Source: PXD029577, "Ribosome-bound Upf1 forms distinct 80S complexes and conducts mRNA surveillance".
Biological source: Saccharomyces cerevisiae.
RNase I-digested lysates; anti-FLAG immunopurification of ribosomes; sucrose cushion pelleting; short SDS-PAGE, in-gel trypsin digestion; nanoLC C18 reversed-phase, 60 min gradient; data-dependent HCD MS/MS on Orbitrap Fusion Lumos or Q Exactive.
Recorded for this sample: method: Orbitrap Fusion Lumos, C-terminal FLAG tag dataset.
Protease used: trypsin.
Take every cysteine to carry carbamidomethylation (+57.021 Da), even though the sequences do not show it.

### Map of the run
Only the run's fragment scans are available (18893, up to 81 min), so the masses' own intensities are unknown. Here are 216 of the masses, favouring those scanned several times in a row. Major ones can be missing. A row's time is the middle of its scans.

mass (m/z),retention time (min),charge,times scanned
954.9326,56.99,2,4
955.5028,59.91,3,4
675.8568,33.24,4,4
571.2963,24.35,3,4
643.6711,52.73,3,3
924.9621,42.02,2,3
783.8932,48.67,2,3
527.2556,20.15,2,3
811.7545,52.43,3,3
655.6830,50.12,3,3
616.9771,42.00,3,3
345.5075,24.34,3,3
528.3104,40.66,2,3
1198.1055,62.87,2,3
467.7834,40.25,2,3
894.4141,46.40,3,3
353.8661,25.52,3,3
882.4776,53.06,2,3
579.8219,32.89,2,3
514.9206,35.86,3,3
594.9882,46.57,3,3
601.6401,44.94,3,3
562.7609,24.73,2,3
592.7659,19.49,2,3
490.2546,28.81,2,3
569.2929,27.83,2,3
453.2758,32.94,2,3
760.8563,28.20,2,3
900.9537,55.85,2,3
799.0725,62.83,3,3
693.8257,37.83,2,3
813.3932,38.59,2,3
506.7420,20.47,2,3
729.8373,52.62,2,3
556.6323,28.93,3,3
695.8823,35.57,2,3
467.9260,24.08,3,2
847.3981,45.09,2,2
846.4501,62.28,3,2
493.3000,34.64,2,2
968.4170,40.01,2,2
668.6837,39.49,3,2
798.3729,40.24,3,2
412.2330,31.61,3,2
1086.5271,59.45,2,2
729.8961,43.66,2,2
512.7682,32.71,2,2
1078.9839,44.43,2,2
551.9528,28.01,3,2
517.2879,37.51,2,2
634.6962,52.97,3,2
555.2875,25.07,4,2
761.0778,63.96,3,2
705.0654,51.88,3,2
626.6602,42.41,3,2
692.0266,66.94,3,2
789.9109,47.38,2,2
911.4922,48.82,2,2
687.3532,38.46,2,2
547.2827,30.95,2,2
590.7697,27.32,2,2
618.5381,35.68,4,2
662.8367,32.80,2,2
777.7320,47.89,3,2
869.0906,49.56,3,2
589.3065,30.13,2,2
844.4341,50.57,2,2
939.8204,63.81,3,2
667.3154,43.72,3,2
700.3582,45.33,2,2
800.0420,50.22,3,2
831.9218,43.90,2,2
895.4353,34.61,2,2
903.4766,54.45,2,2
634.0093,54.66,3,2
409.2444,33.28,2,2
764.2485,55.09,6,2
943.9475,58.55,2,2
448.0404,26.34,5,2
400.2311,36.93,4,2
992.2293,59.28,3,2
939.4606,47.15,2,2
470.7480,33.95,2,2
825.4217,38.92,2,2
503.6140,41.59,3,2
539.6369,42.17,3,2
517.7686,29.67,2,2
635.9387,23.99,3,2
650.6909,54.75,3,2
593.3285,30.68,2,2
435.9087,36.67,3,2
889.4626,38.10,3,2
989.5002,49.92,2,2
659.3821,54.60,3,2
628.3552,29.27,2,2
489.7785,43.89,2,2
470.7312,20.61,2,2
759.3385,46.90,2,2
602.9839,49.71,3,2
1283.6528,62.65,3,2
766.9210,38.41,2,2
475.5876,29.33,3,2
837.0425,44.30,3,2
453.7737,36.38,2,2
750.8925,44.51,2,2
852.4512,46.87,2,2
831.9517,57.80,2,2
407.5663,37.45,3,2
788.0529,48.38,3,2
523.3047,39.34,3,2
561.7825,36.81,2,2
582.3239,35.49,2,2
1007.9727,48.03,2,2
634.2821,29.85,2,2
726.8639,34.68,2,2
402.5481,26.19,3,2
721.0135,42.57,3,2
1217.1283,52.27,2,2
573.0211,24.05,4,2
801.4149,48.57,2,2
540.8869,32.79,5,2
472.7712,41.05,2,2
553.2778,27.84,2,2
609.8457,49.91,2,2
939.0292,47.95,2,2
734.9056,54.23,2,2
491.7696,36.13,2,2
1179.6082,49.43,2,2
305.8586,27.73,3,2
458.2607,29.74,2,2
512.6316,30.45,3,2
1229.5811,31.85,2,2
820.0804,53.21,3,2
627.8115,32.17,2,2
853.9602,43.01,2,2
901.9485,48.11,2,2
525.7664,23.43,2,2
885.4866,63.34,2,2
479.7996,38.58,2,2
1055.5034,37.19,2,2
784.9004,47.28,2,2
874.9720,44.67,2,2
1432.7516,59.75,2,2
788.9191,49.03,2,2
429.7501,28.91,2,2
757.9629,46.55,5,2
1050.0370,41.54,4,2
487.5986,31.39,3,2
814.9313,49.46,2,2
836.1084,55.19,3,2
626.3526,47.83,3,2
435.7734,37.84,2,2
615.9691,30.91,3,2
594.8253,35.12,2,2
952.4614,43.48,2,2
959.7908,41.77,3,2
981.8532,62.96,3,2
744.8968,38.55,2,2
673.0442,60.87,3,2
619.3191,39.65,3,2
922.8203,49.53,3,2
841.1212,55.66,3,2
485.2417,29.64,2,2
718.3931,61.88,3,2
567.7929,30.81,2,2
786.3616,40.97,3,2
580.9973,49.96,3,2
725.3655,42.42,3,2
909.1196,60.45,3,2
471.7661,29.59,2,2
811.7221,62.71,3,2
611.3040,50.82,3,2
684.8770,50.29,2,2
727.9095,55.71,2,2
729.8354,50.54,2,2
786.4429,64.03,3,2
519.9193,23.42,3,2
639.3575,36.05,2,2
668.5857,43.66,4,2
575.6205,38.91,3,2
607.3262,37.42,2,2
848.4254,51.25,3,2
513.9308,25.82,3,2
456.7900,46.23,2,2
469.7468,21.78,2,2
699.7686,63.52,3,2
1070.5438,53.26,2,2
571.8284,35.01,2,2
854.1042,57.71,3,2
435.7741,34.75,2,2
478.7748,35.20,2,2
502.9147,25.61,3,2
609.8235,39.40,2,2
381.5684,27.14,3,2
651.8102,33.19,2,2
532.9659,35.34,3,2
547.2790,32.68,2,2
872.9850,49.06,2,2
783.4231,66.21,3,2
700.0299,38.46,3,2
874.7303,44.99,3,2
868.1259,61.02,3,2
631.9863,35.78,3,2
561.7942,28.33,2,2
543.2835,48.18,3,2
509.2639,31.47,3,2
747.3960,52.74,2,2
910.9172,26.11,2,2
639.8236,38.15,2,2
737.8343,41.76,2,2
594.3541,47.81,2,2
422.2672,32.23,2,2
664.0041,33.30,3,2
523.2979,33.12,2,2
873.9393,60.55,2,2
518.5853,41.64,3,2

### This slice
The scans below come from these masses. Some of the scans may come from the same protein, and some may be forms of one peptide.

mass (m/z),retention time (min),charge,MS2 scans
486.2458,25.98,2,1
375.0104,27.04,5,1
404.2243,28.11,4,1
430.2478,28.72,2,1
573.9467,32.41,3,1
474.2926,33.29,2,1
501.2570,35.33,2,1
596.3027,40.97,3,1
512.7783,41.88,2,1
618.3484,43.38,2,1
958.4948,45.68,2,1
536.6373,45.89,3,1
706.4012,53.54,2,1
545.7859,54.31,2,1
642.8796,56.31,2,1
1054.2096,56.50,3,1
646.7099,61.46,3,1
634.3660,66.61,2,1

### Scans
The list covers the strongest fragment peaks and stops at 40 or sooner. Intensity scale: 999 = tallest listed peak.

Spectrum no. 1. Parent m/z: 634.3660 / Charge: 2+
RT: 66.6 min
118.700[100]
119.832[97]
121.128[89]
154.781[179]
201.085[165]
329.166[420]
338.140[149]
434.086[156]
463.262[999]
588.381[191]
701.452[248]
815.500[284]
Explained peaks:
- 588.38: y5
- 701.45: y6
- 815.50: y7
Putative peptide: [-17.0265]-QDILNLIQSLK
Reliability: highly likely, 90%
From: Choline kinase (CKI1, P20485)

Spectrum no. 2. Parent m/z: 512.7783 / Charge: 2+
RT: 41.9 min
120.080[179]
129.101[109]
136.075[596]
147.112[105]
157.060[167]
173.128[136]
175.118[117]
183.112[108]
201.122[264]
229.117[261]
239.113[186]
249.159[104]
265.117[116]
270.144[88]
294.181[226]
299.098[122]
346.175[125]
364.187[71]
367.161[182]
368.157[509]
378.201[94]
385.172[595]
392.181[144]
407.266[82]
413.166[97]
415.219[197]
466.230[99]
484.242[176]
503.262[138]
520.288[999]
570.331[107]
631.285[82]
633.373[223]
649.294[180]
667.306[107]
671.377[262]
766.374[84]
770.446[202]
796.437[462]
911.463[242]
Explained peaks:
- 120.08: immonium F
- 136.08: immonium Y
- 175.12: y1
- 201.12: a2
- 229.12: b2
- 346.18: internal PTF
- 364.19: a3
- 392.18: b3
- 503.26: y4-NH3
- 520.29: y4
- 633.37: y5
- 796.44: y6
- 911.46: y7
Putative peptide: LDYLPTFR
Reliability: almost certain, 99%
From: Replication factor C subunit 1 (RFC1, P38630)
Another precursor seems to contribute: THEPTTVVTYLFK, charge 3, m/z 512.61; its peaks: y1 147.11, b2 239.11, y2 294.18, b3 368.16, y3 407.27, y4 570.33, b6 667.31, y5 671.38, b7 766.37, y6 770.45

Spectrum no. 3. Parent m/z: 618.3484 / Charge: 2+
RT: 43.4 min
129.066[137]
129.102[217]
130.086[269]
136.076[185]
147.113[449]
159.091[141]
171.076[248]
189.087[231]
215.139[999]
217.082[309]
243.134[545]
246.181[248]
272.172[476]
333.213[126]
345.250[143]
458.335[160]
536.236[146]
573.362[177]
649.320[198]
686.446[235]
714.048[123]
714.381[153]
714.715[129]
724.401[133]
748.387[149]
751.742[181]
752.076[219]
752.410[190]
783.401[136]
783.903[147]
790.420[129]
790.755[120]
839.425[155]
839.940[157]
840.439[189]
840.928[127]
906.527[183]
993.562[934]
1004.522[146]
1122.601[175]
Explained peaks:
- 129.10: y1-H2O
- 130.09: y1-NH3
- 136.08: immonium Y
- 147.11: y1
- 189.09: internal ES-CO
- 215.14: a2
- 217.08: internal ES
- 243.13: b2
- 246.18: y2
- 345.25: y3
- 458.34: y4
- 573.36: y5
- 686.45: y6
- 906.53: y8
- 993.56: y9
- 1122.60: y10
Putative peptide: LESGYLDLVVK
Reliability: almost certain, 99%
From: Plasma membrane-associated coenzyme Q6 reductase PGA3 (PGA3, Q12746)

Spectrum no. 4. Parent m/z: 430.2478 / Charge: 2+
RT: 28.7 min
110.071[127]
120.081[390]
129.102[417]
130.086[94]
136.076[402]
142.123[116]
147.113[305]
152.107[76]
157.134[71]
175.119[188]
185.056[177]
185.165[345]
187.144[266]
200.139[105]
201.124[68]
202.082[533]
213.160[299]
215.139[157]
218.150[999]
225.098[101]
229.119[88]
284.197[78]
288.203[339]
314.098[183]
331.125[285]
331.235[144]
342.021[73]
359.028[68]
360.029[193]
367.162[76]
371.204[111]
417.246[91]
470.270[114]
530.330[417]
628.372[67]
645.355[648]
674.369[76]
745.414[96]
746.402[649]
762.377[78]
Explained peaks:
- 175.12: y1
- 187.14: a2
- 215.14: b2
- 288.20: y2
- 417.25: y3
- 530.33: y4
- 645.36: y5
- 746.40: y6
Putative peptide: LTDLEIR
Reliability: almost certain, 99%
From: Casein kinase II subunit alpha (CKA1, P15790)

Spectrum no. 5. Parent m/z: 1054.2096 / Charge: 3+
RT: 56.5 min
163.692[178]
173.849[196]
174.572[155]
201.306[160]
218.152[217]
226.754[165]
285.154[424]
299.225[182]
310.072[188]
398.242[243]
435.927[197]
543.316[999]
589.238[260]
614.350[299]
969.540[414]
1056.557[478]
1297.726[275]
Explained peaks:
- 218.15: y2
- 285.15: b3
- 398.24: b4
- 543.32: y5
- 614.35: y6
- 969.54: y10
- 1056.56: y11
- 1297.73: y14
Putative peptide: GVQLLSSYVTDELGIQCGALSGANLAPEVAK
Reliability: highly likely, 90%
From: Glycerol-3-phosphate dehydrogenase [NAD(+)] 2, mitochondrial (GPD2, P41911)

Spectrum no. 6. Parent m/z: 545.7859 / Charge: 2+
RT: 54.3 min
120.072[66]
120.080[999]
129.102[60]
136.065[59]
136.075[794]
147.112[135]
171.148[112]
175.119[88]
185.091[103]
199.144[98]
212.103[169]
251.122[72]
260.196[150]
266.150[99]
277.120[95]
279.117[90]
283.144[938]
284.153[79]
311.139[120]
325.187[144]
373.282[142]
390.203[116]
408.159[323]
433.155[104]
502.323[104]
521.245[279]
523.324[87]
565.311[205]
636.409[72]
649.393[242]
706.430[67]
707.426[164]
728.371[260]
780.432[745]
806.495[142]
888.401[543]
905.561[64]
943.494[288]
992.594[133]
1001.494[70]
Explained peaks:
- 120.08: immonium F
- 129.10: y1-H2O
- 136.08: immonium Y
- 147.11: y1
- 251.12: internal MF-CO
- 260.20: y2
- 277.12: internal FE
- 279.12: internal MF
- 283.14: a2
- 311.14: b2
- 373.28: y3
- 390.20: internal FEL
- 408.16: internal MFE
- 502.32: y4
- 521.25: internal MFEL
- 649.39: y5
- 780.43: y6
- 943.49: y7
Putative peptide: FYMFELLK
Reliability: almost certain, 99%
From: Casein kinase II subunit alpha (CKA1, P15790)
Another precursor seems to contribute: VVIPNLLCYYNLR, charge 3, m/z 546.30; its peaks: y1 175.12, b2 199.14, b5 523.32, y4 565.31, b6 636.41, y5 728.37, y6 888.40

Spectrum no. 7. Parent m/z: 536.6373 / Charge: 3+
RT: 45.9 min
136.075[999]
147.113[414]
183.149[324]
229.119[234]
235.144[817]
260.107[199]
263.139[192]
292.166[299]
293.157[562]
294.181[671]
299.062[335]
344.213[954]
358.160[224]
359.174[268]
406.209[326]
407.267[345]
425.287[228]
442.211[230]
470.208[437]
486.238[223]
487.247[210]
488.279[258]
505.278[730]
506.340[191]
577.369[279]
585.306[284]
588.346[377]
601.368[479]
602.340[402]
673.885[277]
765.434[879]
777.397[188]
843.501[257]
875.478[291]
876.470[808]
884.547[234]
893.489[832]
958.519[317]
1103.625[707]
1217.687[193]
Explained peaks:
- 136.08: immonium Y
- 147.11: y1
- 235.14: a2
- 260.11: internal GMA
- 263.14: b2
- 292.17: internal YK
- 293.16: b5-NH3²⁺
- 294.18: y2
- 359.17: internal GMAV
- 406.21: internal YKN
- 407.27: y3
- 505.28: b4
- 506.34: y4
- 577.37: y5
- 585.31: b5-NH3
- 602.34: b5
- 765.43: y7
- 876.47: y8-NH3
- 893.49: y8
- 1103.63: y10
- 1217.69: y11
Putative peptide: VYKNPIQGMAVIFK
Reliability: almost certain, 99%
From: Mitochondrial oxaloacetate transport protein (OAC1, P32332)

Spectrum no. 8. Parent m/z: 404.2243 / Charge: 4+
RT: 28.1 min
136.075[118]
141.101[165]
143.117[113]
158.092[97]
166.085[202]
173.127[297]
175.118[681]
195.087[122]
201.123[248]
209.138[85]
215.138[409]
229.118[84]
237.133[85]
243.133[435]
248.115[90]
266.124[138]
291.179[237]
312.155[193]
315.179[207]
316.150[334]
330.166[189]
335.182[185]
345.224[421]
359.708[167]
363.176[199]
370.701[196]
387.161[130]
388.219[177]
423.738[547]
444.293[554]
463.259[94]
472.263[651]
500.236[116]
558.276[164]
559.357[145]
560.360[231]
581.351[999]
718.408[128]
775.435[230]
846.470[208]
Explained peaks:
- 158.09: y1-NH3
- 173.13: internal SL-CO
- 175.12: y1
- 195.09: internal GH
- 201.12: internal SL
- 209.14: internal HV-CO
- 215.14: a2
- 229.12: internal LD
- 237.13: internal HV
- 243.13: b2
- 266.12: internal AGH
- 291.18: y5²⁺
- 312.16: b3-H2O
- 315.18: y9³⁺
- 316.15: internal SLD
- 330.17: b3
- 345.22: y3
- 359.71: y6²⁺
- 363.18: internal PAGH
- 388.22: y7²⁺
- 423.74: y8²⁺
- 444.29: y4
- 472.26: y9²⁺
- 500.24: internal PAGHH
- 558.28: b5
- 581.35: y5
- 718.41: y6
- 775.44: y7
- 846.47: y8
Putative peptide: LESLDIPAGHHVAVR
Reliability: almost certain, 99%
From: Plasma membrane-associated coenzyme Q6 reductase PGA3 (PGA3, Q12746)

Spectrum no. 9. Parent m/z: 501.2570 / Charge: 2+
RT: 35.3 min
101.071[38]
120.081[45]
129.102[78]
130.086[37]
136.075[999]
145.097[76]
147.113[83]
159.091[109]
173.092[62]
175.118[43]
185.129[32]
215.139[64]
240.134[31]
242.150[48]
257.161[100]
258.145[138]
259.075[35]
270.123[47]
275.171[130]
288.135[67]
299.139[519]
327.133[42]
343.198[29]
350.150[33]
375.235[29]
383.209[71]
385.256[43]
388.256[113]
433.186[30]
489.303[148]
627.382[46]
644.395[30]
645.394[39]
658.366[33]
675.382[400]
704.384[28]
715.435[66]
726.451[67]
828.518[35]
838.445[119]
Explained peaks:
- 101.07: immonium Q
- 129.10: y1-H2O
- 130.09: y1-NH3
- 136.08: immonium Y
- 147.11: y1
- 159.09: immonium W
- 215.14: internal TI
- 242.15: internal IQ
- 257.16: y2-H2O
- 258.15: y2-NH3
- 270.12: internal WT-H2O
- 275.17: y2
- 288.14: internal WT
- 299.14: a2
- 327.13: b2
- 343.20: internal TIQ
- 350.15: internal YW
- 388.26: y3
- 489.30: y4
- 675.38: y5
- 838.45: y6
Putative peptide: YYWTIQK
Reliability: almost certain, 99%
From: Small ribosomal subunit protein uS15m (MRPS28, P21771)

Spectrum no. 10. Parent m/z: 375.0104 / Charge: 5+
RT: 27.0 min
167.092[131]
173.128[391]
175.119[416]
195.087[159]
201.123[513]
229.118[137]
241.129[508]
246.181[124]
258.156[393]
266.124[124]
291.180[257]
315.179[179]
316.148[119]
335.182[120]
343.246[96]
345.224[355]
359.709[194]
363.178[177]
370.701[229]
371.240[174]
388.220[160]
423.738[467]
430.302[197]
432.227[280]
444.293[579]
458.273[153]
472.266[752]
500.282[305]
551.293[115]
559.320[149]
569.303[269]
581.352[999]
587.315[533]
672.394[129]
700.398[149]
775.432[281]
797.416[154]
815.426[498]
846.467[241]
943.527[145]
Relative to scan 8, this peptide measures about 257.15 Da heavier. Recurring here: scan 8's y5²⁺, y6²⁺, y7, y7²⁺, y8, y8²⁺, y9²⁺ and y9³⁺. Moved by the same mass: that scan's b2 to 500.28 (b4 here), b3 to 587.32 (b5 here), b5 to 815.43 (b7 here).
Explained peaks:
- 167.09: internal GH-CO
- 173.13: internal SL-CO
- 175.12: y1
- 195.09: internal GH
- 201.12: internal SL
- 229.12: internal LD
- 241.13: b2-NH3
- 258.16: b2
- 266.12: internal AGH
- 291.18: y5²⁺
- 315.18: y9³⁺
- 316.15: internal SLD
- 343.25: a3
- 345.22: y3
- 359.71: y6²⁺
- 363.18: internal PAGH
- 371.24: b3
- 388.22: y7²⁺
- 423.74: y8²⁺
- 444.29: y4
- 472.27: y9²⁺
- 500.28: b4
- 559.32: a5
- 569.30: b5-H2O
- 581.35: y5
- 587.32: b5
- 700.40: b6
- 775.43: y7
- 797.42: b7-H2O
- 815.43: b7
- 846.47: y8
- 943.53: y9
Putative peptide: TRLESLDIPAGHHVAVR
Reliability: almost certain, 99%
From: Plasma membrane-associated coenzyme Q6 reductase PGA3 (PGA3, Q12746)

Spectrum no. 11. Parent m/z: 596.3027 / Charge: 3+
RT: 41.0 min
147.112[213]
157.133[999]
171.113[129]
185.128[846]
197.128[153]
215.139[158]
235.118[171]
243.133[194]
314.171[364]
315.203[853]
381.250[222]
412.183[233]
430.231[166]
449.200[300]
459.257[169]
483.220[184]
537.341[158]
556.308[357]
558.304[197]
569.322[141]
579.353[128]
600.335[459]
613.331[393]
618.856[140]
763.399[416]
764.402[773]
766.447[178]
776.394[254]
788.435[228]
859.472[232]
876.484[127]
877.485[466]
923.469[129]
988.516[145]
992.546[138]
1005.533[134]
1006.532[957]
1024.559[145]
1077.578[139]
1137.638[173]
Explained peaks:
- 147.11: y1
- 459.26: y5
- 556.31: y6
- 613.33: y7
- 776.39: y8
- 923.47: y9
Putative peptide: SANLPHMLFYGPPGTGK
Reliability: highly likely, 90%
From: Replication factor C subunit 2 (RFC2, P40348)

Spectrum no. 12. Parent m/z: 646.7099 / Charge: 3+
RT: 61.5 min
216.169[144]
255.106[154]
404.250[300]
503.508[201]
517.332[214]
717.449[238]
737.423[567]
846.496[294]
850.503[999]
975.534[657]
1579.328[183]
Explained peaks:
- 404.25: y4
- 517.33: y5
- 717.45: y7
- 737.42: b7
- 846.50: y8
- 850.50: b8
- 975.53: y9
Putative peptide: IPPLTTNIIEESIIGLSK
Reliability: highly likely, 90%
From: Late endosome and vacuole interface protein 11 (ENV11, P53246)

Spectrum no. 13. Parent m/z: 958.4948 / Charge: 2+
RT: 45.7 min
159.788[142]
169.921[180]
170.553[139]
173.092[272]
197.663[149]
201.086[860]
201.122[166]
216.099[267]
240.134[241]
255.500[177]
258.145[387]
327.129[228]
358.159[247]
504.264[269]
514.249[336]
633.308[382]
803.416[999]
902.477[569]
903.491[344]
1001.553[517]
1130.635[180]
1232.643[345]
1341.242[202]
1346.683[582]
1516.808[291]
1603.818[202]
Explained peaks:
- 173.09: a2
- 201.09: b2
- 201.12: internal LS
- 216.10: internal NT
- 258.15: y2-H2O
- 358.16: internal IED
- 504.26: y4
- 633.31: y5
- 803.42: y7
- 902.48: y8
- 1001.55: y9
Putative peptide: AELSGLNTEVVGIEDIEK
Reliability: highly likely, 90%
From: Small ribosomal subunit protein uS15m (MRPS28, P21771)

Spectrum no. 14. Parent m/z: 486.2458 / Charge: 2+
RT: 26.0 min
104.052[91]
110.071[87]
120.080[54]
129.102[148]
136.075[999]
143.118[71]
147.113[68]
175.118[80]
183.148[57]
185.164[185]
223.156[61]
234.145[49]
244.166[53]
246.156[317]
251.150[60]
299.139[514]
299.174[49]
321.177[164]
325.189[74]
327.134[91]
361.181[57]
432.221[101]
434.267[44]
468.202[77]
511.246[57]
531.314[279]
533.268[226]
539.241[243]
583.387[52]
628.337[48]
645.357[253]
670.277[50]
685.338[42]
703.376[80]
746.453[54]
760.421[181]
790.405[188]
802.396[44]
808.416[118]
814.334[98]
Explained peaks:
- 129.10: y1-H2O
- 136.08: immonium Y
- 147.11: y1
- 234.15: y2
- 299.14: a2
- 321.18: y3
- 325.19: internal NPI
- 327.13: b2
- 531.31: y5
- 645.36: y6
- 790.41: y7-H2O
- 808.42: y7
Putative peptide: YYNPISSK
Reliability: almost certain, 99%
From: Plasma membrane-associated coenzyme Q6 reductase PGA3 (PGA3, Q12746)

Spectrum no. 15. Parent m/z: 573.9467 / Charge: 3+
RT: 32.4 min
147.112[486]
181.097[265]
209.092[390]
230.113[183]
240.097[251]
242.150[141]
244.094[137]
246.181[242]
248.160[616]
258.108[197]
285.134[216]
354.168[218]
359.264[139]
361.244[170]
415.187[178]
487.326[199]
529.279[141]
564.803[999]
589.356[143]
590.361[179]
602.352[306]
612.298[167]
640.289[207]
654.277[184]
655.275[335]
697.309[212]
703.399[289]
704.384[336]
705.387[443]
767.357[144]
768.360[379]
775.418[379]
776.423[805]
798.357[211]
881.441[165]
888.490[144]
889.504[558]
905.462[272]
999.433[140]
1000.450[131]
Explained peaks:
- 147.11: y1
- 209.09: b2-H2O
- 246.18: y2
- 359.26: y3
- 487.33: y4
- 602.35: y5
- 640.29: b5-H2O
- 697.31: b6-H2O
- 703.40: y6
- 798.36: b7-H2O
- 999.43: b9-H2O
Putative peptide: EPFFHGTSNTDQLVK
Reliability: highly likely, 90%
From: Casein kinase II subunit alpha (CKA1, P15790)
Another precursor seems to contribute: QELADDLITK, charge 2, m/z 573.30; its peaks: y2 248.16, b2 258.11, y3 361.24, y5 589.36, y6 704.38, y7 775.42

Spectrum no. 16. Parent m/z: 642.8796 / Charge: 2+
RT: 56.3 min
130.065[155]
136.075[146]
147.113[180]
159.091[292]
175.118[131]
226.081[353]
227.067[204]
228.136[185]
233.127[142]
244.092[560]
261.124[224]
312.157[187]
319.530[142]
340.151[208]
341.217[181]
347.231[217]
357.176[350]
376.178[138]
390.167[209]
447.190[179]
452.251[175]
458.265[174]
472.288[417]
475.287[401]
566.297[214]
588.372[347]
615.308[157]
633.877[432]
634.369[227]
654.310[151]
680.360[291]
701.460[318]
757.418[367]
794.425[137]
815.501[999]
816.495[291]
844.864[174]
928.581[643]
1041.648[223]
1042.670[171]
Against scan 1, this peptide measures about 17.03 Da heavier. Recurring here: that scan's y5, y6 and y7.
Explained peaks:
- 147.11: y1
- 226.08: b2-H2O
- 227.07: b2-NH3
- 228.14: internal LN
- 244.09: b2
- 340.15: b3-NH3
- 341.22: internal ILN
- 347.23: y3
- 357.18: b3
- 452.25: b4-H2O
- 458.27: y4-NH3
- 475.29: y4
- 566.30: b5-H2O
- 588.37: y5
- 633.88: parent-H2O²⁺
- 634.37: parent-NH3²⁺
- 680.36: b6-NH3
- 701.46: y6
- 815.50: y7
- 928.58: y8
Putative peptide: QDILNLIQSLK
Reliability: almost certain, 99%
From: Choline kinase (CKI1, P20485)

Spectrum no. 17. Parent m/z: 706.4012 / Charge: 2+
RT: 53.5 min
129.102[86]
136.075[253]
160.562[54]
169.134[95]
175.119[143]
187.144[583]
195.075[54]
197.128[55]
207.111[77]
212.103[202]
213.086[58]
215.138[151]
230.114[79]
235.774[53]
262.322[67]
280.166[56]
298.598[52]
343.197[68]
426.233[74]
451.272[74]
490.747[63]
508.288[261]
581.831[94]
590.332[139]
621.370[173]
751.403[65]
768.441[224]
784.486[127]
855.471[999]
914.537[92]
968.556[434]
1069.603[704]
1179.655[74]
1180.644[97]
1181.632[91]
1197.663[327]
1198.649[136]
Explained peaks:
- 136.08: immonium Y
- 175.12: y1
- 187.14: a2
- 197.13: b2-H2O
- 212.10: internal QT-H2O
- 215.14: b2
- 230.11: internal QT
- 343.20: b3
- 426.23: b4-H2O
- 508.29: y4
- 590.33: y10-H2O²⁺
- 621.37: y5
- 768.44: y6
- 855.47: y7
- 968.56: y8
- 1069.60: y9
- 1179.66: y10-H2O
- 1180.64: y10-NH3
- 1197.66: y10
Putative peptide: TLQTISFLGYLR
Reliability: almost certain, 99%
From: ISWI chromatin-remodeling complex ATPase ISW1 (ISW1, P38144) (or a close relative)

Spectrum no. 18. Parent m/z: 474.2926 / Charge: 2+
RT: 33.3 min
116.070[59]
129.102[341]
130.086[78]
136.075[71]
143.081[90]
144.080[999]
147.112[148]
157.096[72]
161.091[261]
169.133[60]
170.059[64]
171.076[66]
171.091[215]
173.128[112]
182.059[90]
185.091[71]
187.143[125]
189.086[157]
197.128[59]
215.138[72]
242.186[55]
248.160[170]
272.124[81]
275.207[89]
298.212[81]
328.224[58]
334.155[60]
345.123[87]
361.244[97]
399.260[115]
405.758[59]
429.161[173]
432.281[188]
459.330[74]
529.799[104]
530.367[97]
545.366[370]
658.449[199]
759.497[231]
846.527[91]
Explained peaks:
- 129.10: y1-H2O
- 130.09: y1-NH3
- 147.11: y1
- 161.09: a2
- 171.08: b2-H2O
- 189.09: b2
- 248.16: y2
- 272.12: b3-H2O
- 298.21: internal ILA
- 328.22: internal TIL
- 361.24: y3
- 399.26: internal TILA
- 432.28: y4
- 545.37: y5
- 658.45: y6
- 759.50: y7
- 846.53: y8
Putative peptide: TSTILALTK
Reliability: almost certain, 99%
From: Replication factor C subunit 2 (RFC2, P40348)

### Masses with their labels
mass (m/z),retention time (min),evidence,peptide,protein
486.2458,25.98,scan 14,YYNPISSK,PGA3
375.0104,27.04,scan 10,TRLESLDIPAGHHVAVR,PGA3
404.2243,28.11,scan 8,LESLDIPAGHHVAVR,PGA3
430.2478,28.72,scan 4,LTDLEIR,CKA1
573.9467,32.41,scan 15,EPFFHGTSNTDQLVK,CKA1
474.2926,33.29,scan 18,TSTILALTK,RFC2
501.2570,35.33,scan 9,YYWTIQK,MRPS28
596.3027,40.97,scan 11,SANLPHMLFYGPPGTGK,RFC2
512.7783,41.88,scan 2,LDYLPTFR,RFC1
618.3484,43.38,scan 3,LESGYLDLVVK,PGA3
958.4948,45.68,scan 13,AELSGLNTEVVGIEDIEK,MRPS28
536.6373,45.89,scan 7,VYKNPIQGMAVIFK,OAC1
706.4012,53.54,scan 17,TLQTISFLGYLR,ISW1 (or a close relative)
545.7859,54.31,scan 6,FYMFELLK,CKA1
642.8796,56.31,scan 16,QDILNLIQSLK,CKI1
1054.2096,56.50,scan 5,GVQLLSSYVTDELGIQCGALSGANLAPEVAK,GPD2
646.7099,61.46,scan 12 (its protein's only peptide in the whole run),IPPLTTNIIEESIIGLSK,ENV11 (rests on one peptide)
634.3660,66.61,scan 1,[-17.0265]-QDILNLIQSLK,CKI1

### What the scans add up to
- Scans 3, 8, 10 and 14: 4 peptides of Plasma membrane-associated coenzyme Q6 reductase PGA3 (PGA3, Q12746). These scans cover residues 96-112 and 123-141 of its 312 residues.
- Scans 4, 6 and 15: 3 peptides of Casein kinase II subunit alpha (CKA1, P15790). These scans cover residues 167-181 and 269-283 of its 372 residues.
- Scans 9 and 13: 2 peptides of Small ribosomal subunit protein uS15m (MRPS28, P21771). These scans cover residues 113-130 and 227-233 of its 286 residues.
- Scans 11 and 18: 2 peptides of Replication factor C subunit 2 (RFC2, P40348). These scans cover residues 55-80 of its 353 residues.